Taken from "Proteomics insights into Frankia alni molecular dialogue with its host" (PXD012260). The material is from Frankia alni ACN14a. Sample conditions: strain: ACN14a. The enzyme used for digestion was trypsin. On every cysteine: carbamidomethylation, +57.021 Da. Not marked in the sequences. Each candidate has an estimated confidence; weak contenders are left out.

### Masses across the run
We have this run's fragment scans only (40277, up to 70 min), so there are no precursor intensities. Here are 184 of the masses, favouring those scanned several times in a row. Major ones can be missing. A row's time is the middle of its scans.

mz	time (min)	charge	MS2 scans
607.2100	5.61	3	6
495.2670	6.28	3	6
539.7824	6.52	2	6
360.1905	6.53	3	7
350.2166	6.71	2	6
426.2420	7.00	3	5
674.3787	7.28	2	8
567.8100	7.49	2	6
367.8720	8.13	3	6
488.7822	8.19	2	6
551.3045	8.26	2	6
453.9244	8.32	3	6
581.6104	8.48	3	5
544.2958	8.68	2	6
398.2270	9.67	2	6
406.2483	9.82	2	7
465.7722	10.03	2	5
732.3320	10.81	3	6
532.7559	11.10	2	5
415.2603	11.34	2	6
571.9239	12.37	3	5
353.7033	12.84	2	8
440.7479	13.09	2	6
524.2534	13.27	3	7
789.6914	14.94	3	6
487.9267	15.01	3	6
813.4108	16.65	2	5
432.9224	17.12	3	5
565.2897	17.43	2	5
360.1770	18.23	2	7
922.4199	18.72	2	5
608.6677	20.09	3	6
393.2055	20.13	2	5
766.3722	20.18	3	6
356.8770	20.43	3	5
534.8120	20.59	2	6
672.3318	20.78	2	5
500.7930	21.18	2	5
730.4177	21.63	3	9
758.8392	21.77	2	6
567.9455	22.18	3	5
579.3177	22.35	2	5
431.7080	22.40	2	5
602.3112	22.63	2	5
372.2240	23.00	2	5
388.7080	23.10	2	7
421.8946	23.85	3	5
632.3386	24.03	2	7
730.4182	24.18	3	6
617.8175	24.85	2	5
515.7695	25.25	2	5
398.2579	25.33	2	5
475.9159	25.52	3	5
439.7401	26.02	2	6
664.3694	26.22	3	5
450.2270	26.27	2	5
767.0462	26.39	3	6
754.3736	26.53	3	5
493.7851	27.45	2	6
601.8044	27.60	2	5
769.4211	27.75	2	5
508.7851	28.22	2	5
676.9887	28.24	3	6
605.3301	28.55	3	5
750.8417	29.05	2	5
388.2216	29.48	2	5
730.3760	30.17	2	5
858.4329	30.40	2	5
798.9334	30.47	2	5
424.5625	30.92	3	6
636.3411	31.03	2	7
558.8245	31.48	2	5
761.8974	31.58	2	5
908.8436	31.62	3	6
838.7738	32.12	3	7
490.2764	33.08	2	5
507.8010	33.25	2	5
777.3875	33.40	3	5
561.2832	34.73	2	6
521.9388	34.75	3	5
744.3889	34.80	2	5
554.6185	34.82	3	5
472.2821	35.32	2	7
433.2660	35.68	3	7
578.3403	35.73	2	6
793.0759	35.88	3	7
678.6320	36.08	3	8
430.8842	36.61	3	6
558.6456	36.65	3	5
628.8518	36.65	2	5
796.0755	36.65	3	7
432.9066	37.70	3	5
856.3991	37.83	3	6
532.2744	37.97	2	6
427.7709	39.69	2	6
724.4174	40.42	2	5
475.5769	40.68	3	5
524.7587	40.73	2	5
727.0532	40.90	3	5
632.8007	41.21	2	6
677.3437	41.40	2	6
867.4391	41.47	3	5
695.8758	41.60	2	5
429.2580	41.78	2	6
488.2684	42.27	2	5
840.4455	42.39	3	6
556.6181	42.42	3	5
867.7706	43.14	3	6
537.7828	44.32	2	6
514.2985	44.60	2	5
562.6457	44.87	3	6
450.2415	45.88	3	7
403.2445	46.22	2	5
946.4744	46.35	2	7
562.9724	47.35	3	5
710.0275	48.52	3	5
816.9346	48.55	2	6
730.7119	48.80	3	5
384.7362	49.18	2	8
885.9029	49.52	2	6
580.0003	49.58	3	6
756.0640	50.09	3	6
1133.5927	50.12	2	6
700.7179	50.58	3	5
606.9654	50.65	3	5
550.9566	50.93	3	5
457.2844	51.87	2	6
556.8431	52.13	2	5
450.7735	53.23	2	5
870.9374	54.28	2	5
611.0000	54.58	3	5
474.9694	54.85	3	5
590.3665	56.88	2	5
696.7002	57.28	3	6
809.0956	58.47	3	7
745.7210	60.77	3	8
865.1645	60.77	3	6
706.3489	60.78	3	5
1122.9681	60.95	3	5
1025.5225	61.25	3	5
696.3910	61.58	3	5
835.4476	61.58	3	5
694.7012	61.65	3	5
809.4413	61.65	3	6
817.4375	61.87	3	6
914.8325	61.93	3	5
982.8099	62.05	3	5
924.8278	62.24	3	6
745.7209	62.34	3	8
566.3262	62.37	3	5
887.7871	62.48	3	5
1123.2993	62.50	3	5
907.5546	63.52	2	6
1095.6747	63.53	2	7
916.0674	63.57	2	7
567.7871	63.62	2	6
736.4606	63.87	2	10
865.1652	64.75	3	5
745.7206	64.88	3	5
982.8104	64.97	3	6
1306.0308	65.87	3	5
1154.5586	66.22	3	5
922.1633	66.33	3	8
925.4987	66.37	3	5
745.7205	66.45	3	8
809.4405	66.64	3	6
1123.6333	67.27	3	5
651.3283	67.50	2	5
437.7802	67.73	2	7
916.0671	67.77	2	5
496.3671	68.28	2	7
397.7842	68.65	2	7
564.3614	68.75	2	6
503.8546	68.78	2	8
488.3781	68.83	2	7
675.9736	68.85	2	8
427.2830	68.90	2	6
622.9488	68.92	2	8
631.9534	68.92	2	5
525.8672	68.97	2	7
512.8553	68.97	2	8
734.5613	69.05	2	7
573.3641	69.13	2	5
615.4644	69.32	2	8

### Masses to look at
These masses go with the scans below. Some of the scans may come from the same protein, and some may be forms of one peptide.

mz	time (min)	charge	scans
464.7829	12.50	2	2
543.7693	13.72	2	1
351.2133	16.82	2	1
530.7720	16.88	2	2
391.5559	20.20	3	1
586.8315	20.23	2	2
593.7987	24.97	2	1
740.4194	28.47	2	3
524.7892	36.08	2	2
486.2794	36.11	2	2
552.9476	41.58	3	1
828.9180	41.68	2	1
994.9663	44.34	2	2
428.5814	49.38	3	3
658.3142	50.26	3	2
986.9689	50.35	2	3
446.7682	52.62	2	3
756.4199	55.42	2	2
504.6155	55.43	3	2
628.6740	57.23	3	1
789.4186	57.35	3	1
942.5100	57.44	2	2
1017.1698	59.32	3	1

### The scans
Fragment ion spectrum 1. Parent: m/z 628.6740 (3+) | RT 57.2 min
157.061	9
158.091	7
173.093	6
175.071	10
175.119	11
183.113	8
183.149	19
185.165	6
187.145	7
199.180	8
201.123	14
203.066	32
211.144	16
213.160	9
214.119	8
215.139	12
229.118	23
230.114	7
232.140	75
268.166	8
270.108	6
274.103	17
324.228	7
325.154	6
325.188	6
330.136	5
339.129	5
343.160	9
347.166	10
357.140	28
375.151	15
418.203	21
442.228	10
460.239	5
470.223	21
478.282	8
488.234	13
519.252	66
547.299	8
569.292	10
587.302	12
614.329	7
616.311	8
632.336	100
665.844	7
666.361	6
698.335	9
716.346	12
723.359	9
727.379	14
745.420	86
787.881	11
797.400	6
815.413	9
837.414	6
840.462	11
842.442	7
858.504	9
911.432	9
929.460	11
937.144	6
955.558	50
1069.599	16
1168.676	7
Annotation: 632.34 = y6 | 745.42 = y7 | 232.14 = y2 | 519.25 = y5 | 955.56 = y9 | 203.07 = b2 | 357.14 = b4-H2O | 229.12 = VE internal | 470.22 = b5-H2O | 418.20 = y4 | 183.15 = PL-CO internal | 274.10 = b3 | 211.14 = PL internal | 1069.60 = y10 | 375.15 = b4 | 201.12 = VE-CO internal | 488.23 = b5 | 716.35 = b7 | 587.30 = b6 | 215.14 = TL internal | 929.46 = b9 | 175.12 = y1 | 347.17 = y3 | 175.07 = a2 | 569.29 = b6-H2O | 442.23 = VEVN internal | 858.50 = y8 | 343.16 = EVN internal | 213.16 = LV internal | 698.34 = b7-H2O | 815.41 = b8 | 214.12 = VN internal | 478.28 = y9^2+ | 158.09 = y1-NH3 | 324.23 = PLI internal | 1168.68 = y11 | 187.15 = TL-CO internal | 614.33 = y6-H2O | 173.09 = AT internal | 185.17 = LV-CO internal | 797.40 = b8-H2O | 325.19 = NPL internal | 460.24 = a5
Candidate peptides:
1. SDATLVEVNPLILTADGR 99%

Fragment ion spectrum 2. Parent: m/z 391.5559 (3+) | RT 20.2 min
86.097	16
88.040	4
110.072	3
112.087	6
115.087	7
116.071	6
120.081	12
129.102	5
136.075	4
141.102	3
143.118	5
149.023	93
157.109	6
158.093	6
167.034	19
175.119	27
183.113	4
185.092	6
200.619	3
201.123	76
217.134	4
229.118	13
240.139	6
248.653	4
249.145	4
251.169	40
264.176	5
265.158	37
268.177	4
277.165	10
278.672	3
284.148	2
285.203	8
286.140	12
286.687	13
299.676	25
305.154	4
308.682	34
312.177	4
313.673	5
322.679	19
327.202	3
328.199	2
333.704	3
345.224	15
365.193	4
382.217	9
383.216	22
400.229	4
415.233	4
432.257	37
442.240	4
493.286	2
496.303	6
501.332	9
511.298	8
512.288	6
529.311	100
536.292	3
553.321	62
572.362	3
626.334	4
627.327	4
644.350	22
Annotation: 529.31 = y5 | 265.16 = y5^2+ | 432.26 = y4 | 175.12 = y1 | 644.35 = b5 | 322.68 = b5^2+ | 86.10 = immonium L/I | 345.22 = y3 | 120.08 = immonium F | 285.20 = b2 | 511.30 = y5-H2O | 512.29 = y5-NH3 | 158.09 = y1-NH3 | 112.09 = immonium R-NH3 | 157.11 = y1-H2O | 313.67 = b5-H2O^2+ | 88.04 = immonium D | 268.18 = b2-NH3 | 415.23 = y4-NH3 | 627.33 = b5-NH3 | 328.20 = y3-NH3
Candidate peptides:
1. RKPFDPSGIR 99%

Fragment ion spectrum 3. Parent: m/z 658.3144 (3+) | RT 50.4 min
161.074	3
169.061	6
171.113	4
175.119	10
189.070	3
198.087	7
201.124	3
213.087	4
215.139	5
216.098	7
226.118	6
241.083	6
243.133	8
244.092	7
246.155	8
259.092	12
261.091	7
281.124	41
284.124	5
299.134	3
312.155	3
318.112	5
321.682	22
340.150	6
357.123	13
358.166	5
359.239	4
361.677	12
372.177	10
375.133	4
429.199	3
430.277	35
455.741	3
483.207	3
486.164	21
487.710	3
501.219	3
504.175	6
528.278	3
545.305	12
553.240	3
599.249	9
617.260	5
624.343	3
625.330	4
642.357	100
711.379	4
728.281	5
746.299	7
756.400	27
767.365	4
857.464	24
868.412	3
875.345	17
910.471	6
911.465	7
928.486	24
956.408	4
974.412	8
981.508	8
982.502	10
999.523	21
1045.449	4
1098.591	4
Annotation: 642.36 = y6 | 430.28 = y4 | 756.40 = y7 | 928.49 = y9 | 321.68 = y6^2+ | 486.16 = b5-H2O | 999.52 = y10 | 875.35 = b8 | 357.12 = b4-H2O | 259.09 = EE internal | 545.31 = y5 | 175.12 = y1 | 982.50 = y10-NH3 | 372.18 = EIE internal | 599.25 = b6-H2O | 974.41 = b9 | 981.51 = y10-H2O | 246.16 = y2 | 243.13 = EI internal | 244.09 = b3 | 911.47 = y9-NH3 | 261.09 = ME internal | 746.30 = b7 | 216.10 = a3 | 241.08 = EE-H2O internal | 910.47 = y9-H2O | 504.18 = b5 | 169.06 = b2-H2O | 215.14 = EI-CO internal | 617.26 = b6 | 284.12 = PDA internal | 318.11 = GME internal | 375.13 = b4 | 625.33 = y6-NH3 | 359.24 = y3 | 213.09 = PD internal | 956.41 = b9-H2O | 1098.59 = y11 | 1045.45 = b10 | 171.11 = VA internal | 501.22 = EIEE internal | 624.34 = y6-H2O | 455.74 = y9-H2O^2+ | 161.07 = GM-CO internal | 528.28 = y5-NH3 | 429.20 = EEVA internal | 189.07 = GM internal
Candidate peptides:
1. EGGMEIEEVAATNPDALAR 99%

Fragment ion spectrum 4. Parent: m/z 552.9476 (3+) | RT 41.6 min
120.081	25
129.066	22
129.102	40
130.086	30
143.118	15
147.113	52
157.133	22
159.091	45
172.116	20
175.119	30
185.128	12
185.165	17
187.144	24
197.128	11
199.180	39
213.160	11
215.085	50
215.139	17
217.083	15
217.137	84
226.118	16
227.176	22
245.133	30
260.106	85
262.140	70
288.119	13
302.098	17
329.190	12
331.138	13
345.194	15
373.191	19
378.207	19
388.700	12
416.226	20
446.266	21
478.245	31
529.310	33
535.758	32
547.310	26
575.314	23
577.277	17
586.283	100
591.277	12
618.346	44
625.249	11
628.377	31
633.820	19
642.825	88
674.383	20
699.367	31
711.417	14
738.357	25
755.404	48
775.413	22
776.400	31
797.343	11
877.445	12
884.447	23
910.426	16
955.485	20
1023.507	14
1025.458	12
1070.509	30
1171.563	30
Annotation: 586.28 = y11^2+ | 642.83 = y12^2+ | 260.11 = b3 | 217.14 = ML-CO internal | 262.14 = y2 | 147.11 = y1 | 755.40 = y7 | 618.35 = y6 | 129.10 = y1-H2O | 199.18 = LL-CO internal | 535.76 = y10^2+ | 699.37 = y13^2+ | 478.25 = y9^2+ | 245.13 = ML internal | 1070.51 = y10 | 1171.56 = y11 | 130.09 = y1-NH3 | 547.31 = y5 | 187.14 = LT-CO internal | 884.45 = y8 | 227.18 = LL internal | 157.13 = AI-CO internal | 129.07 = b2 | 446.27 = y4 | 955.49 = y9 | 373.19 = b4 | 378.21 = y7^2+ | 633.82 = y12-H2O^2+ | 577.28 = y11-H2O^2+ | 215.14 = LT internal | 217.08 = TD internal | 345.19 = a4 | 288.12 = TDA internal | 185.13 = AI internal | 197.13 = LT-H2O internal
Candidate peptides:
1. GAMLLTDAEHATAIDK 99%

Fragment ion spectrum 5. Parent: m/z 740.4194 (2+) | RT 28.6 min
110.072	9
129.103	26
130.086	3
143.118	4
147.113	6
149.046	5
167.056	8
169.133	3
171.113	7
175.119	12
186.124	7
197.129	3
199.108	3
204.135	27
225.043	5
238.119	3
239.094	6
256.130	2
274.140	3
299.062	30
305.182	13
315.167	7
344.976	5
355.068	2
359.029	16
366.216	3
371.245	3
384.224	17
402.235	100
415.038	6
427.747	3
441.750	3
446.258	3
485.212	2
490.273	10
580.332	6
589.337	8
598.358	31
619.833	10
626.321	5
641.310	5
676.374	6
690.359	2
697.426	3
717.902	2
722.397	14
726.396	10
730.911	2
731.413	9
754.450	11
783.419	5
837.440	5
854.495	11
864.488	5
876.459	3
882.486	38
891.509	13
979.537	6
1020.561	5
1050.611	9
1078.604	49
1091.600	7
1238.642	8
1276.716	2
Annotation: 402.24 = y4 | 1078.60 = b10 | 882.49 = b8 | 598.36 = y6 | 204.14 = y2 | 129.10 = y1-H2O | 384.22 = y4-H2O | 891.51 = y9 | 305.18 = y3 | 754.45 = y8 | 854.50 = a8 | 619.83 = y12^2+ | 726.40 = b6 | 490.27 = b9^2+ | 110.07 = immonium H | 1050.61 = a10 | 731.41 = precursor-H2O^2+ | 589.34 = b5 | 186.12 = y2-H2O | 1091.60 = y11 | 171.11 = PT-CO internal | 979.54 = b9 | 676.37 = y13^2+ | 147.11 = y1 | 783.42 = b7 | 1020.56 = y10 | 130.09 = y1-NH3 | 371.25 = b3-H2O | 169.13 = VP-CO internal | 197.13 = VP internal | 199.11 = PT internal | 238.12 = PTG-H2O internal | 697.43 = y7 | 441.75 = b8^2+ | 446.26 = y9^2+ | 1276.72 = b12 | 256.13 = PTG internal
Candidate peptides:
1. KLFAEHGVPVPTGK 99%

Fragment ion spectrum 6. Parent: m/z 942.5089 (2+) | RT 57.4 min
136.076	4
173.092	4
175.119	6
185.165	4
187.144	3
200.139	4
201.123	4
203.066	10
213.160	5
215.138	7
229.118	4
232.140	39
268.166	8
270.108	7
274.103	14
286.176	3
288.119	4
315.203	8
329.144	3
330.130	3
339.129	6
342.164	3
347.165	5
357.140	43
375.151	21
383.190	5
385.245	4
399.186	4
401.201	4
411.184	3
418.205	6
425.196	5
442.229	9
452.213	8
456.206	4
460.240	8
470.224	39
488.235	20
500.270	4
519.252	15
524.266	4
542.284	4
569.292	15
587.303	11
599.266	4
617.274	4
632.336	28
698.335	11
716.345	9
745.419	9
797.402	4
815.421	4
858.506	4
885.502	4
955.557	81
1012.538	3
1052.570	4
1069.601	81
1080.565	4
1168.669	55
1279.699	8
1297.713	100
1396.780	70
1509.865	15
The same neutral mass as scan 1, in a different charge state and at about the same time. Recurring here: scan 1's y4, y5, y6, y7, y8, y9, y10 and y11.
Annotation: 1297.71 = y12 | 1069.60 = y10 | 955.56 = y9 | 1396.78 = y13 | 1168.67 = y11 | 357.14 = b4-H2O | 232.14 = y2 | 470.22 = b5-H2O | 632.34 = y6 | 375.15 = b4 | 488.24 = b5 | 519.25 = y5 | 1509.87 = y14 | 569.29 = b6-H2O | 274.10 = b3 | 698.34 = b7-H2O | 587.30 = b6 | 203.07 = b2 | 716.35 = b7 | 442.23 = VEVN internal | 745.42 = y7 | 1279.70 = y12-H2O | 268.17 = ATL-H2O internal | 460.24 = a5 | 215.14 = TL internal | 270.11 = DAT-H2O internal | 175.12 = y1 | 418.21 = y4 | 213.16 = LV internal | 347.17 = y3 | 1052.57 = y10-NH3 | 815.42 = b8 | 858.51 = y8 | 229.12 = VE internal | 201.12 = VE-CO internal | 288.12 = DAT internal | 173.09 = AT internal | 797.40 = b8-H2O | 185.17 = LV-CO internal | 385.25 = ATLV internal | 401.20 = DATL internal | 286.18 = ATL internal | 187.14 = TL-CO internal
Candidate peptides:
1. SDATLVEVNPLILTADGR 99%

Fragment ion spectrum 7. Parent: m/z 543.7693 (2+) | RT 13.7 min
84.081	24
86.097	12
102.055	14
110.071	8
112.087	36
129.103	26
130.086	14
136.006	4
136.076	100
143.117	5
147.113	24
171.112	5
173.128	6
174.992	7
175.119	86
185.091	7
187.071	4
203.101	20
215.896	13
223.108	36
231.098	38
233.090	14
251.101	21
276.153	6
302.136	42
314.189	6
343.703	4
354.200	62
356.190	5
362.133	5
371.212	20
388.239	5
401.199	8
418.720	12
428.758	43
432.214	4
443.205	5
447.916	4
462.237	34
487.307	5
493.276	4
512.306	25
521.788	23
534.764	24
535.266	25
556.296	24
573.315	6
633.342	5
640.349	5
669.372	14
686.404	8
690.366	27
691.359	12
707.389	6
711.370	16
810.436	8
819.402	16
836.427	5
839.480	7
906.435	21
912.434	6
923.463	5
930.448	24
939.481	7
Annotation: 136.08 = immonium Y | 175.12 = y1 | 354.20 = y6^2+ | 223.11 = a2 | 112.09 = immonium R-NH3 | 462.24 = y8^2+ | 690.37 = y6-NH3 | 535.27 = precursor-H2O^2+ 13C | 534.76 = precursor-H2O^2+ | 906.44 = y8-NH3 | 251.10 = b2 | 371.21 = y3-NH3 | 819.40 = y7-NH3 | 233.09 = b2-H2O | 102.06 = immonium E | 418.72 = y7^2+ | 314.19 = y2-NH3 | 707.39 = y6 | 836.43 = y7 | 362.13 = b3-H2O | 923.46 = y8 | 633.34 = y5-NH3 | 388.24 = y3 | 487.31 = y4 | 187.07 = EG internal
Candidate peptides:
1. YSEGYVGRR 99%

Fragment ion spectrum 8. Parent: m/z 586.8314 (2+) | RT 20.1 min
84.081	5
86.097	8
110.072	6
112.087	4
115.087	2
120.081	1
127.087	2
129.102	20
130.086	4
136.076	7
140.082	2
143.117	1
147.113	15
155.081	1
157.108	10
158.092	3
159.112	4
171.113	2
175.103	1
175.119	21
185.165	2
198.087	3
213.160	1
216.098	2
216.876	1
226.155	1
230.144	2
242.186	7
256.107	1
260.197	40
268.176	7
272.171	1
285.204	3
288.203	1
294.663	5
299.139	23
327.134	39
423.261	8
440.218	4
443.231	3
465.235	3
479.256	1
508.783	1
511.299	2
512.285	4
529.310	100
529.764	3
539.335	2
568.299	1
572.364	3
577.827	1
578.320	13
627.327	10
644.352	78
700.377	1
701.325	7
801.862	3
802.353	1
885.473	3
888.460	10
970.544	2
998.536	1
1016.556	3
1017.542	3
The same neutral mass as scan 2, at another charge and at about the same time. Recurring here: that scan's b2, b5, y1 and y5.
Annotation: 529.31 = y5 | 644.35 = b5 | 175.12 = y1 | 578.32 = precursor-NH3^2+ | 627.33 = b5-NH3 | 157.11 = y1-H2O | 888.46 = y8 | 86.10 = immonium L/I | 268.18 = b2-NH3 | 84.08 = immonium K-NH3 | 112.09 = immonium R-NH3 | 512.29 = y5-NH3 | 1016.56 = y9 | 285.20 = b2 | 158.09 = y1-NH3 | 443.23 = b8^2+ | 970.54 = a9 | 511.30 = y5-H2O | 171.11 = GI internal | 577.83 = precursor-H2O^2+ | 288.20 = y2 | 120.08 = immonium F | 998.54 = b9 | 508.78 = y9^2+ | 143.12 = GI-CO internal | 226.16 = KP internal
Candidate peptides:
1. RKPFDPSGIR 99%

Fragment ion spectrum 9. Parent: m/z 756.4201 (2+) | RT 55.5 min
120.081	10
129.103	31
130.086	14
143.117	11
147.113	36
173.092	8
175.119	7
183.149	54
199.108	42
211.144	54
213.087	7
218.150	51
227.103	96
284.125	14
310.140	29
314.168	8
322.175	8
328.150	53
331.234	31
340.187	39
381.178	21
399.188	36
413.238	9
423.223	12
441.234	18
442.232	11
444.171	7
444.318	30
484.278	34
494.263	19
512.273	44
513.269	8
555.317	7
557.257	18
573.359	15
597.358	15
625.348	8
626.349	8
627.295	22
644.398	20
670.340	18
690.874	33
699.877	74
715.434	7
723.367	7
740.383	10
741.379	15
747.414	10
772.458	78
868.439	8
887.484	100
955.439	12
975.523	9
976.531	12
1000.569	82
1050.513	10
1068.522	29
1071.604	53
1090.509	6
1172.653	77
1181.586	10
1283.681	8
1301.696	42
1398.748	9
Annotation: 887.48 = y9 | 227.10 = PE internal | 1000.57 = y10 | 772.46 = y8 | 1172.65 = y12 | 699.88 = y14^2+ | 183.15 = a2 | 211.14 = b2 | 1071.60 = y11 | 328.15 = PET internal | 218.15 = y2 | 512.27 = b5 | 1301.70 = y13 | 199.11 = PE-CO internal | 340.19 = b3 | 147.11 = y1 | 399.19 = PETA internal | 484.28 = a5 | 690.87 = y14-H2O^2+ | 331.23 = y3 | 129.10 = y1-H2O | 444.32 = y4 | 310.14 = PET-H2O internal | 1068.52 = b11 | 627.30 = PETALD internal | 644.40 = y6 | 494.26 = b5-H2O | 441.23 = b4 | 573.36 = y5 | 130.09 = y1-NH3 | 423.22 = b4-H2O | 740.38 = b7 | 747.41 = precursor-H2O^2+ | 1050.51 = b11-H2O | 413.24 = a4 | 1398.75 = y14 | 322.18 = b3-H2O | 1283.68 = y13-H2O | 173.09 = TA internal | 314.17 = AEL internal | 868.44 = b9 | 715.43 = y7
Candidate peptides:
1. LPETALDGAAELLAK 99%

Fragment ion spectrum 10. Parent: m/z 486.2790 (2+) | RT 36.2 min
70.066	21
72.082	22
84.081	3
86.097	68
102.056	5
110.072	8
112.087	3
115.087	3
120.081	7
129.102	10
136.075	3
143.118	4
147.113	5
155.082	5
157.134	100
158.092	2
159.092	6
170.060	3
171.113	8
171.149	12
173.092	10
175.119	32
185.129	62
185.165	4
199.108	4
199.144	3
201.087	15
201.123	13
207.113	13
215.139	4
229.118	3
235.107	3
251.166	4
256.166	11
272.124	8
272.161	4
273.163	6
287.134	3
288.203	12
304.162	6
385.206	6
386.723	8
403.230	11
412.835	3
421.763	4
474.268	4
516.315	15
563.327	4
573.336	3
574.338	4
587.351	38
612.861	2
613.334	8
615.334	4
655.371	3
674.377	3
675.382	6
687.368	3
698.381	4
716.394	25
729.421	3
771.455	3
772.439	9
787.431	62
Annotation: 157.13 = a2 | 86.10 = immonium L/I | 787.43 = y7 | 185.13 = b2 | 587.35 = y5 | 175.12 = y1 | 716.39 = y6 | 72.08 = immonium V | 201.09 = AE internal | 516.32 = y4 | 201.12 = VE-CO internal | 403.23 = y3 | 256.17 = b3 | 173.09 = AE-CO internal | 272.12 = AEA internal | 385.21 = b4 | 304.16 = y2 | 102.06 = immonium E | 698.38 = y6-H2O | 229.12 = VE internal | 112.09 = immonium R-NH3 | 287.13 = y2-NH3 | 158.09 = y1-NH3
Candidate peptides:
1. ALAEALVER 99%

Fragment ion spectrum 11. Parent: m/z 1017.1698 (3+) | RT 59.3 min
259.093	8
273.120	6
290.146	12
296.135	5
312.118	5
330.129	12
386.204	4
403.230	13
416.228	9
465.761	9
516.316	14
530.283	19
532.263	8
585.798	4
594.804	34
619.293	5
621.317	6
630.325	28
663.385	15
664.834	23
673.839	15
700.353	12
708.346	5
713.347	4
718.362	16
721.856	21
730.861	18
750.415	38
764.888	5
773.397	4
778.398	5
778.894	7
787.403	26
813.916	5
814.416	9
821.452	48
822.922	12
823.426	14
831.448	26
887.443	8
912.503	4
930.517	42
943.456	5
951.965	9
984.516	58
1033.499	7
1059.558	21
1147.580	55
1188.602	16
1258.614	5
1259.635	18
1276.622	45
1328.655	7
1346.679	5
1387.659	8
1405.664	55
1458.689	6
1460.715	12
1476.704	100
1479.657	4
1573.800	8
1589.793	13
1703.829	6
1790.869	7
Annotation: 1476.70 = y12 | 984.52 = y8 | 1147.58 = y9 | 1405.66 = y11 | 821.45 = y7 | 1276.62 = y10 | 930.52 = b9 | 750.42 = y6 | 594.80 = b11^2+ | 630.33 = b12^2+ | 831.45 = b8 | 787.40 = b15^2+ | 664.83 = b13-H2O^2+ | 721.86 = b14-H2O^2+ | 1059.56 = b10 | 530.28 = b10^2+ | 730.86 = b14^2+ | 1259.64 = b12 | 1188.60 = b11 | 718.36 = b7 | 673.84 = b13^2+ | 663.39 = y5 | 516.32 = y4 | 823.43 = b16^2+ 13C | 403.23 = y3 | 1589.79 = y13 | 330.13 = EEA internal | 822.92 = b16^2+ | 1460.72 = b14 | 290.15 = y2 | 700.35 = b7-H2O | 951.97 = b18^2+ | 465.76 = b9^2+ | 814.42 = b16-NH3^2+ | 416.23 = b8^2+ | 1387.66 = y11-H2O | 259.09 = EE internal | 532.26 = b5 | 1573.80 = b15 | 887.44 = b17^2+ | 1790.87 = y15 | 1328.66 = b13-H2O | 778.89 = b15-NH3^2+ | 1033.50 = b19^2+ | 1703.83 = y14 | 273.12 = y2-NH3 | 1458.69 = y12-H2O | 621.32 = b12-H2O^2+ | 1258.61 = y10-H2O | 1346.68 = b13 | 312.12 = EEA-H2O internal | 778.40 = b15-H2O^2+ | 619.29 = b6 | 296.14 = b3 | 943.46 = b18-NH3^2+ | 813.92 = b16-H2O^2+ | 585.80 = b11-H2O^2+ | 912.50 = b9-H2O | 386.20 = y3-NH3
Candidate peptides:
1. GHTVHSVLVEEASNIAEEYYASFLLDR 98%

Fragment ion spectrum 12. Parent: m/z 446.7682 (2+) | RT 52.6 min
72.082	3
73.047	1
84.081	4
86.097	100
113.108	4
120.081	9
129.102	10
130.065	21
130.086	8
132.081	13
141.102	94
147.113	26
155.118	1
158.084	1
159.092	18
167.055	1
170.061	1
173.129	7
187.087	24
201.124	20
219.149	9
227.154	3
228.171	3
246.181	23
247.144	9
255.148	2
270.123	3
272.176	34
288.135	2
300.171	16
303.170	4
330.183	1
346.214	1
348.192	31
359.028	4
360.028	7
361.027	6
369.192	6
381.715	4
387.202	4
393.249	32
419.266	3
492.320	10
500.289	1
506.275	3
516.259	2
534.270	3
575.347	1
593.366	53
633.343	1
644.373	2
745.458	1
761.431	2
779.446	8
Annotation: 86.10 = immonium L/I | 593.37 = y5 | 272.18 = a2 | 393.25 = y3 | 348.19 = TVF internal | 147.11 = y1 | 246.18 = y2 | 201.12 = TV internal | 159.09 = immonium W | 300.17 = b2 | 129.10 = y1-H2O | 492.32 = y4 | 219.15 = VF-CO internal | 247.14 = VF internal | 120.08 = immonium F | 779.45 = y6 | 130.09 = y1-NH3 | 173.13 = TV-CO internal | 369.19 = WTV-H2O internal | 381.72 = y6-NH3^2+ | 84.08 = immonium K-NH3 | 387.20 = WTV internal | 534.27 = WTVF internal | 228.17 = y2-H2O | 72.08 = immonium V | 270.12 = WT-H2O internal | 761.43 = y6-H2O | 288.14 = WT internal | 346.21 = VFV internal | 330.18 = TVF-H2O internal | 500.29 = b4
Candidate peptides:
1. LWTVFVK 99%

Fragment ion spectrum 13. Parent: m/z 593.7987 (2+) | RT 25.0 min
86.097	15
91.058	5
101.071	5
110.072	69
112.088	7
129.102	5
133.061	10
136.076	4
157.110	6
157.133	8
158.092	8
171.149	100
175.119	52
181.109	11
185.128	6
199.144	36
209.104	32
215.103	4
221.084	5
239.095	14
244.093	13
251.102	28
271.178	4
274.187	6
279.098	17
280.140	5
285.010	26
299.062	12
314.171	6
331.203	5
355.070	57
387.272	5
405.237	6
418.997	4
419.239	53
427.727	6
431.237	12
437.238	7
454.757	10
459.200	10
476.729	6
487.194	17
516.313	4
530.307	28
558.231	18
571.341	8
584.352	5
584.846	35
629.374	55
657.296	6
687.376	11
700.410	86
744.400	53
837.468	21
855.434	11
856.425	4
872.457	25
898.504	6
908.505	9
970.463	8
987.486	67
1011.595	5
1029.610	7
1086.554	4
Annotation: 700.41 = y7 | 110.07 = immonium H | 629.37 = y6 | 419.24 = y8^2+ | 175.12 = y1 | 209.10 = AH internal | 251.10 = a2 | 530.31 = y5 | 837.47 = y8 | 558.23 = b5 | 279.10 = b2 | 487.19 = b4 | 431.24 = y4 | 181.11 = AH-CO internal | 454.76 = y9^2+ | 459.20 = a4 | 908.51 = y9 | 158.09 = y1-NH3 | 112.09 = immonium R-NH3 | 657.30 = b6 | 157.11 = y1-H2O | 280.14 = AHA internal | 136.08 = immonium Y
Candidate peptides:
1. DYAHAVVANAR 90%
Probably co-isolated: VVDQGGNELVR, 2+, precursor 593.31. Ions: 199.14 = b2 | 274.19 = y2 | 314.17 = b3 | 387.27 = y3 | 516.31 = y4 | 687.38 = y6 | 744.40 = y7 | 872.46 = y8 | 987.49 = y9 | 1086.55 = y10

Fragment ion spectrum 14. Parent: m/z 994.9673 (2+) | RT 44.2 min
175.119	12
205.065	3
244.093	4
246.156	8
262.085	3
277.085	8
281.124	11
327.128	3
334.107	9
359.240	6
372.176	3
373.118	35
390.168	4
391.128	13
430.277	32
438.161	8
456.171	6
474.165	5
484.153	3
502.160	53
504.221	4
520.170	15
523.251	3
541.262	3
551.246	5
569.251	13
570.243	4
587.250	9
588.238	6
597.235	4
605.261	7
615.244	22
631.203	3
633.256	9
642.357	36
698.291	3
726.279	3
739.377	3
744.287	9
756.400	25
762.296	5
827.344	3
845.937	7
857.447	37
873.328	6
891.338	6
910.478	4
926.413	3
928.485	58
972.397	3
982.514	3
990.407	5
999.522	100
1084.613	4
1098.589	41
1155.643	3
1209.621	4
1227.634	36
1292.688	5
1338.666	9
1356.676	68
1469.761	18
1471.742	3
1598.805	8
Relative to scan 3, the neutral mass is about 16.00 Da heavier. Shared peaks include that scan's y2, y3, y4, y6, y7, y9, y10 and y11. Shifted by that mass: scan 3's b4 to 391.13, b5 to 520.17, b6 to 633.26, b7 to 762.30, b8 to 891.34.
Annotation: 999.52 = y10 | 1356.68 = y13 | 928.49 = y9 | 502.16 = b5-H2O | 1098.59 = y11 | 857.45 = y8 | 1227.63 = y12 | 642.36 = y6 | 373.12 = b4-H2O | 430.28 = y4 | 756.40 = y7 | 615.24 = b6-H2O | 1469.76 = y14 | 520.17 = b5 | 391.13 = b4 | 175.12 = y1 | 633.26 = b6 | 1338.67 = y13-H2O | 334.11 = GM(+15.99)E internal | 744.29 = b7-H2O | 277.09 = M(+15.99)E internal | 1598.81 = y15 | 246.16 = y2 | 605.26 = a6 | 873.33 = b8-H2O | 891.34 = b8 | 456.17 = b5-CH4SO | 359.24 = y3 | 762.30 = b7 | 990.41 = b9 | 1209.62 = y12-H2O | 244.09 = b3 | 390.17 = M(+15.99)EI internal | 910.48 = y9-H2O | 262.09 = GGM(+15.99) internal | 739.38 = y7-NH3 | 372.18 = EIE internal | 827.34 = b8-CH4SO | 205.07 = GM(+15.99) internal | 327.13 = b4-CH4SO | 972.40 = b9-H2O | 926.41 = b9-CH4SO
Candidate peptides:
1. EGGM(+15.99)EIEEVAATNPDALAR 99%

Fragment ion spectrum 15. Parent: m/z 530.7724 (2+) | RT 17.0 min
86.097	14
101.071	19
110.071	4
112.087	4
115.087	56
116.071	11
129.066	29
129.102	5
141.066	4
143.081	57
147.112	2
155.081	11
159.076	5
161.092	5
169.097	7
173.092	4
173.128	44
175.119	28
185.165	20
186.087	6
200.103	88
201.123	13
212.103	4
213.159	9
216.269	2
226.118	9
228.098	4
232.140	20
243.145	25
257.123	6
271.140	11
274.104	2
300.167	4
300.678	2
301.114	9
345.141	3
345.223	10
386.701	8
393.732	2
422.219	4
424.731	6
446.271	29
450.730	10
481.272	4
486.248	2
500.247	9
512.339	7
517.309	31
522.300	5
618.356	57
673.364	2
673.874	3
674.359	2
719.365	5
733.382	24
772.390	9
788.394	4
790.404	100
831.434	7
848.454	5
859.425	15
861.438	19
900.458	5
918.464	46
Annotation: 790.40 = y8 | 200.10 = b3 | 618.36 = y6 | 143.08 = b2 | 115.09 = a2 | 918.46 = y10 | 517.31 = y5 | 446.27 = y4 | 129.07 = AG internal | 175.12 = y1 | 243.15 = a4 | 733.38 = y7 | 232.14 = y2 | 861.44 = y9 | 101.07 = AG-CO internal | 86.10 = immonium L/I | 271.14 = b4 | 155.08 = TA-H2O internal | 450.73 = y10-H2O^2+ | 345.22 = y3 | 301.11 = GAGD internal | 772.39 = y8-H2O | 386.70 = y8-H2O^2+ | 186.09 = GAG internal | 257.12 = AGAG internal | 900.46 = y10-H2O | 112.09 = immonium R-NH3 | 173.09 = TA internal | 422.22 = y9-H2O^2+ | 345.14 = AGDT internal | 486.25 = y11-H2O^2+ | 300.68 = y6-H2O^2+ | 274.10 = GDT internal
Candidate peptides:
1. AAGAGDTATIGR 99%

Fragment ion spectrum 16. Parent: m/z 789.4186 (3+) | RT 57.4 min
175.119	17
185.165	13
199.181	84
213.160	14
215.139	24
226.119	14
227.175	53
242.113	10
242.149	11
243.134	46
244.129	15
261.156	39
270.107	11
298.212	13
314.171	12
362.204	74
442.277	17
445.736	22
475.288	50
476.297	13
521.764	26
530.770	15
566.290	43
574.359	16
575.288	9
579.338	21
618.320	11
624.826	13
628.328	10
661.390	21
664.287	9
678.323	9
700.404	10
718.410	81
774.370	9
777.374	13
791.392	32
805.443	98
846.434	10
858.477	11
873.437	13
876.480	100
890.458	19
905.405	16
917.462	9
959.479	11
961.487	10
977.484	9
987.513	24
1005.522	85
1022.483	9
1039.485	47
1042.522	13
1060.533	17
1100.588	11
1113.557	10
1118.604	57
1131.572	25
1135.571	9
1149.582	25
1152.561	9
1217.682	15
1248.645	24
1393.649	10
Annotation: 876.48 = y9 | 805.44 = y8 | 1005.52 = y10 | 199.18 = a2 | 718.41 = y7 | 362.20 = y3 | 1118.60 = y11 | 227.18 = b2 | 475.29 = y4 | 243.13 = LE internal | 261.16 = y2 | 791.39 = b7 | 1131.57 = b11-H2O | 1149.58 = b11 | 987.51 = y10-H2O | 215.14 = LT internal | 1248.65 = b12 | 661.39 = y6 | 890.46 = b8 | 1060.53 = b10-H2O | 574.36 = y5 | 244.13 = y2-NH3 | 1217.68 = y12 | 213.16 = VL internal | 185.17 = VL-CO internal | 298.21 = b3 | 873.44 = b8-NH3 | 314.17 = LEA internal | 959.48 = b9-H2O | 858.48 = y9-H2O | 1100.59 = y11-H2O | 628.33 = b6 | 700.40 = y7-H2O | 977.48 = b9 | 774.37 = b7-NH3
Candidate peptides:
1. LIASENYVSTAVLEASGSVLTNK 99%

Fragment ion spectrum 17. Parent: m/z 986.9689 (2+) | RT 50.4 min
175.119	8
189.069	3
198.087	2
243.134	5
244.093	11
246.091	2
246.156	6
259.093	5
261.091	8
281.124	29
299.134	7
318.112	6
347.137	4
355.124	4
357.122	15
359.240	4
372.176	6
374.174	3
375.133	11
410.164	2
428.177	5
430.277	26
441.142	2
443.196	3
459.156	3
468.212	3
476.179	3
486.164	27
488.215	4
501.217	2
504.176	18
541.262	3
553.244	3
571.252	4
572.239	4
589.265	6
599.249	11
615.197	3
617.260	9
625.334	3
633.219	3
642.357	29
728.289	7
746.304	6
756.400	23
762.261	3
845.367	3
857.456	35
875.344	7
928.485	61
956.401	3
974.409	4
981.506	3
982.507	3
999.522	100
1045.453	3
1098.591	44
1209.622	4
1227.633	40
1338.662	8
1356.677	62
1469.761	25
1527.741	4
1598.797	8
The same neutral mass as scan 3, at another charge and at about the same time. Shared peaks include scan 3's y2, y3, y4, y6, y7, y9, y10 and y11.
Annotation: 999.52 = y10 | 1356.68 = y13 | 928.49 = y9 | 1098.59 = y11 | 1227.63 = y12 | 857.46 = y8 | 642.36 = y6 | 486.16 = b5-H2O | 430.28 = y4 | 1469.76 = y14 | 756.40 = y7 | 504.18 = b5 | 357.12 = b4-H2O | 599.25 = b6-H2O | 375.13 = b4 | 244.09 = b3 | 617.26 = b6 | 1338.66 = y13-H2O | 261.09 = ME internal | 175.12 = y1 | 1598.80 = y15 | 875.34 = b8 | 728.29 = b7-H2O | 372.18 = EIE internal | 746.30 = b7 | 589.27 = a6 | 318.11 = GME internal | 246.16 = y2 | 259.09 = EE internal | 243.13 = EI internal | 428.18 = TNPD internal | 974.41 = b9 | 359.24 = y3 | 347.14 = a4 | 1209.62 = y12-H2O | 189.07 = GM internal | 625.33 = y6-NH3 | 374.17 = MEI internal | 1045.45 = b10 | 982.51 = y10-H2O 13C | 476.18 = a5 | 981.51 = y10-H2O | 956.40 = b9-H2O | 501.22 = EIEE internal | 246.09 = GGM internal
Candidate peptides:
1. EGGMEIEEVAATNPDALAR 99%

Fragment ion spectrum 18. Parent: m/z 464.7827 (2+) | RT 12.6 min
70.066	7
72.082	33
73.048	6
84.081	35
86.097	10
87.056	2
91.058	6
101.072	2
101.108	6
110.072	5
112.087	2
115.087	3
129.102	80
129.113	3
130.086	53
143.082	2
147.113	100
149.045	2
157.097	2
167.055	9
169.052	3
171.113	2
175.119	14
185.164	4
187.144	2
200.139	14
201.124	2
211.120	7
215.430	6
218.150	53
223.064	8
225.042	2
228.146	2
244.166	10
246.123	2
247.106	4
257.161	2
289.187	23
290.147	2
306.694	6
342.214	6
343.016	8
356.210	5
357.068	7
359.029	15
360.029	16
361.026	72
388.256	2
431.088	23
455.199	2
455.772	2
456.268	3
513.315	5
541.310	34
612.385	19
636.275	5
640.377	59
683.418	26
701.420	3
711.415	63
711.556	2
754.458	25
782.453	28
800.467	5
Annotation: 147.11 = y1 | 129.10 = y1-H2O | 711.42 = b7 | 640.38 = b6 | 218.15 = y2 | 130.09 = y1-NH3 | 84.08 = immonium K-NH3 | 541.31 = b5 | 72.08 = immonium V | 782.45 = b8 | 683.42 = a7 | 754.46 = a8 | 289.19 = y3 | 612.39 = a6 | 200.14 = y2-H2O | 86.10 = immonium L/I | 211.12 = b2-NH3 | 101.11 = immonium K | 356.21 = b7^2+ | 513.32 = a5 | 129.11 = immonium R | 115.09 = AA-CO internal | 701.42 = y7 | 456.27 = precursor-NH3^2+ | 112.09 = immonium R-NH3 | 388.26 = y4 | 201.12 = y2-NH3 | 143.08 = AA internal | 171.11 = AV internal | 228.15 = b2
Candidate peptides:
1. AREIAVAAK 99%

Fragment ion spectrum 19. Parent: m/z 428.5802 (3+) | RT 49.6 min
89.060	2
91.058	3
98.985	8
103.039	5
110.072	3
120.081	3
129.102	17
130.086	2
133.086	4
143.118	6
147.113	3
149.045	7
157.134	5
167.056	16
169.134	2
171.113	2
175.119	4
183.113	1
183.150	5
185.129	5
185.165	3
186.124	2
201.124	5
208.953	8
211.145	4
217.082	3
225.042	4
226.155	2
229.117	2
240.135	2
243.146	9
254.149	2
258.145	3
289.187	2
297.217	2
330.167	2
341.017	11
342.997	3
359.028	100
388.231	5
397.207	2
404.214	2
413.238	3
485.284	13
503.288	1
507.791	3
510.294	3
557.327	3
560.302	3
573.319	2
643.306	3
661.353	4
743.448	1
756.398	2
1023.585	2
Annotation: 129.10 = y1-H2O | 157.13 = a2 | 201.12 = y2-NH3 | 185.13 = b2 | 661.35 = y7 | 560.30 = y6 | 147.11 = y1 | 413.24 = b4 | 510.29 = b5 | 289.19 = y3 | 130.09 = y1-NH3 | 404.21 = y4 | 503.29 = y5
Candidate peptides:
1. IAIDPLTGVDAAK 90%

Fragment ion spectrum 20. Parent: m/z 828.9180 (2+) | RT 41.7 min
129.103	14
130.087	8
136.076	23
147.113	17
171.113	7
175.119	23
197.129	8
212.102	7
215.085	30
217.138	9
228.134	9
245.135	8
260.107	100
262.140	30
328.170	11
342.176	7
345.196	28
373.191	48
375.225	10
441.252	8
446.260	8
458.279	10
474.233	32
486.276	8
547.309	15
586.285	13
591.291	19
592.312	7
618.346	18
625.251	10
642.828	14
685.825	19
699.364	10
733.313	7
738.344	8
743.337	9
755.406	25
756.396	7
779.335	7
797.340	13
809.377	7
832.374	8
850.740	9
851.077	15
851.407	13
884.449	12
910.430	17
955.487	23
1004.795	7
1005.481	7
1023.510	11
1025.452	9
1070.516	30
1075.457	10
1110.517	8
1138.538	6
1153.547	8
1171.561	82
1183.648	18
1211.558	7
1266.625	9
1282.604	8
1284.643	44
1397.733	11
The same neutral mass as scan 4, at another charge and at about the same time. Shared peaks include that scan's y7, y8, y9, y10, y11, y11^2+, y12^2+ and y13^2+.
Annotation: 260.11 = b3 | 1171.56 = y11 | 373.19 = b4 | 1284.64 = y12 | 1070.52 = y10 | 262.14 = y2 | 345.20 = a4 | 755.41 = y7 | 955.49 = y9 | 618.35 = y6 | 147.11 = y1 | 547.31 = y5 | 642.83 = y12^2+ | 129.10 = y1-H2O | 586.29 = y11^2+ | 884.45 = y8 | 1397.73 = y13 | 699.36 = y13^2+ | 375.23 = y3 | 458.28 = a5 | 1266.63 = y12-H2O | 1282.60 = b13 | 446.26 = y4 | 1153.55 = y11-H2O | 486.28 = b5 | 130.09 = y1-NH3 | 1110.52 = b11
Candidate peptides:
1. GAMLLTDAEHATAIDK 99%

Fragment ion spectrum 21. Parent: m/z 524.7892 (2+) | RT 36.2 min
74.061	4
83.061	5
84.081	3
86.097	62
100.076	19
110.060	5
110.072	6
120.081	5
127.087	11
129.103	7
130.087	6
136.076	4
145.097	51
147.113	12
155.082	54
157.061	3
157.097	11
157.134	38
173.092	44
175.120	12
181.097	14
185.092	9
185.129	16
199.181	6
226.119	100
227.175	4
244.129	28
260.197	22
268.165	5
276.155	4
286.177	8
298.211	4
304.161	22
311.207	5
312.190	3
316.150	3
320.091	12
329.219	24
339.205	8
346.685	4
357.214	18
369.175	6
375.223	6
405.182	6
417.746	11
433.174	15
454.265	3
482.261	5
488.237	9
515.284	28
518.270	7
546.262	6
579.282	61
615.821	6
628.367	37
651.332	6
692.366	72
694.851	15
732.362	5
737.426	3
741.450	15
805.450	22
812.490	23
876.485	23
Annotation: 226.12 = b3-H2O | 692.37 = y6 | 86.10 = immonium L/I | 579.28 = y5 | 155.08 = b2-H2O | 145.10 = a2 | 173.09 = b2 | 157.13 = AI-CO internal | 628.37 = y6-CH4SO | 515.28 = y5-CH4SO | 244.13 = b3 | 329.22 = a4 | 876.49 = y8 | 812.49 = y8-CH4SO | 260.20 = y2 | 805.45 = y7 | 357.21 = b4 | 185.13 = AI internal | 741.45 = y7-CH4SO | 433.17 = LGM(+15.99)D internal | 147.11 = y1 | 320.09 = GM(+15.99)D internal | 286.18 = TAI internal | 339.21 = b4-H2O | 129.10 = y1-H2O | 130.09 = y1-NH3 | 199.18 = IL-CO internal | 375.22 = y3 | 268.17 = TAI-H2O internal | 74.06 = immonium T | 227.18 = IL internal | 346.69 = y6^2+ | 298.21 = AIL internal | 84.08 = immonium K-NH3
Candidate peptides:
1. ATAILGM(+15.99)DIK 99%

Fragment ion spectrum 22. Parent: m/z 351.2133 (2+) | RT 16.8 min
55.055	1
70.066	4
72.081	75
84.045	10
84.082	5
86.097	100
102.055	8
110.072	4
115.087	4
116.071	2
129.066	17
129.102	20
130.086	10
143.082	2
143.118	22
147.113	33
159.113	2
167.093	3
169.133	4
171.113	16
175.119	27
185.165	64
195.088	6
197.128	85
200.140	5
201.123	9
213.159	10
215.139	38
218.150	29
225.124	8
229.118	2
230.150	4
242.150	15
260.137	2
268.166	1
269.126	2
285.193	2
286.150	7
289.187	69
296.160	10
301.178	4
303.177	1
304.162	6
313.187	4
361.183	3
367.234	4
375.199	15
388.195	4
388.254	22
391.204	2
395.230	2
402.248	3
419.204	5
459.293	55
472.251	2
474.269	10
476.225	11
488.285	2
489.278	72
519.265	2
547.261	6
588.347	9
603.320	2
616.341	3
Compared with scan 18, this peptide measures about 227.14 Da lighter. Recurring here: that scan's y1, y2, y3 and y4.
Annotation: 86.10 = immonium L/I | 72.08 = immonium V | 289.19 = y3 | 459.29 = y5 | 215.14 = a2 | 147.11 = y1 | 218.15 = y2 | 143.12 = AV-CO internal | 388.25 = y4 | 129.10 = y1-H2O | 171.11 = AV internal | 242.15 = AVA internal | 296.16 = b3-H2O | 130.09 = y1-NH3 | 84.05 = immonium E-H2O | 201.12 = y2-NH3 | 225.12 = b2-H2O | 102.06 = a1 | 200.14 = y2-H2O | 84.08 = immonium K-NH3 | 230.15 = y5^2+ | 313.19 = AVAA internal | 115.09 = AA-CO internal | 143.08 = AA internal | 395.23 = b4-H2O
Candidate peptides:
1. EIAVAAK 98%

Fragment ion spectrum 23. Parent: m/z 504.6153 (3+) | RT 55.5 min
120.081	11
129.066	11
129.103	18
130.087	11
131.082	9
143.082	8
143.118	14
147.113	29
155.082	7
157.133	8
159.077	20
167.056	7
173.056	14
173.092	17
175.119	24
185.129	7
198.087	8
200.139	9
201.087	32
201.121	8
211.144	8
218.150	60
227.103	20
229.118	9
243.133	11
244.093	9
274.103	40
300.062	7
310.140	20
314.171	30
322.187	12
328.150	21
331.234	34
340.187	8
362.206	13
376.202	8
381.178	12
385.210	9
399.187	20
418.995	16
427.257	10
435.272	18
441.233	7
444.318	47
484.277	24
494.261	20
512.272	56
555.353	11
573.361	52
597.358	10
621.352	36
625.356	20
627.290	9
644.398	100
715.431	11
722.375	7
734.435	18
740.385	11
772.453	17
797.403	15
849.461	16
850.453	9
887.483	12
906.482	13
The same neutral mass as scan 9, at another charge and at about the same time. The peaks in common include scan 9's y2, y3, y4, y5, y6, y7, y8 and y9.
Annotation: 644.40 = y6 | 218.15 = y2 | 512.27 = b5 | 573.36 = y5 | 444.32 = y4 | 331.23 = y3 | 201.09 = AE internal | 314.17 = AEL internal | 147.11 = y1 | 484.28 = a5 | 328.15 = PET internal | 227.10 = PE internal | 494.26 = b5-H2O | 310.14 = PET-H2O internal | 625.36 = b6 | 399.19 = PETA internal | 129.10 = y1-H2O | 173.09 = TA internal | 772.45 = y8 | 797.40 = b8 | 173.06 = DG internal | 887.48 = y9 | 715.43 = y7 | 740.39 = b7 | 243.13 = EL internal | 130.09 = y1-NH3 | 555.35 = y5-H2O | 129.07 = GA internal | 427.26 = AELL internal | 597.36 = a6 | 200.14 = y2-H2O | 229.12 = LD internal | 385.21 = AAEL internal | 244.09 = DGA internal | 211.14 = b2 | 201.12 = y2-NH3 | 157.13 = AL-CO internal | 143.08 = AA internal | 340.19 = b3 | 185.13 = AL internal | 441.23 = b4 | 155.08 = TA-H2O internal | 722.38 = b7-H2O
Candidate peptides:
1. LPETALDGAAELLAK 99%

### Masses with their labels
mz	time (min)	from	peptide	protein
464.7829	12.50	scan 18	AREIAVAAK	sucC
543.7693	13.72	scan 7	YSEGYVGRR	glyA
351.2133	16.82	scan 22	EIAVAAK	sucC
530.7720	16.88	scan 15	AAGAGDTATIGR	glyA
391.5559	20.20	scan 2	RKPFDPSGIR	glyA
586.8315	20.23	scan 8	RKPFDPSGIR	glyA
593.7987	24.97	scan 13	DYAHAVVANAR	glyA
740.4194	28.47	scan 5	KLFAEHGVPVPTGK	sucC
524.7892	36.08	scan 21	ATAILGM(+15.99)DIK	sucC
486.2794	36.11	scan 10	ALAEALVER	glyA
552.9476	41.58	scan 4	GAMLLTDAEHATAIDK	glyA
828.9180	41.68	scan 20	GAMLLTDAEHATAIDK	glyA
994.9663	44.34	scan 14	EGGM(+15.99)EIEEVAATNPDALAR	sucC
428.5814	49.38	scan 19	IAIDPLTGVDAAK	sucC
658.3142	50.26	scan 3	EGGMEIEEVAATNPDALAR	sucC
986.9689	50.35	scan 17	EGGMEIEEVAATNPDALAR	sucC
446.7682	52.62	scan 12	LWTVFVK	sucC
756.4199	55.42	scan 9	LPETALDGAAELLAK	sucC
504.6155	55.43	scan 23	LPETALDGAAELLAK	sucC
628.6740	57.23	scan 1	SDATLVEVNPLILTADGR	sucC
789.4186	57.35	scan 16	LIASENYVSTAVLEASGSVLTNK	glyA
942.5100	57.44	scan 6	SDATLVEVNPLILTADGR	sucC
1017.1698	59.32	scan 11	GHTVHSVLVEEASNIAEEYYASFLLDR	sucC

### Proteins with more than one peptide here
- Scans 1, 3, 5, 6, 9, 11, 12, 14, 17, 18, 19, 21, 22 and 23: 10 peptides of Succinate--CoA ligase [ADP-forming] subunit beta (sucC, Q0RRK0). These scans cover residues 27-40, 89-125 and 137-217 of its 405 residues.
- Scans 2, 4, 7, 8, 10, 13, 15, 16 and 20: 7 peptides of Serine hydroxymethyltransferase (glyA, Q0RRM8). These scans cover residues 33-64, 238-253, 285-304, 353-362 and 391-402 of its 420 residues.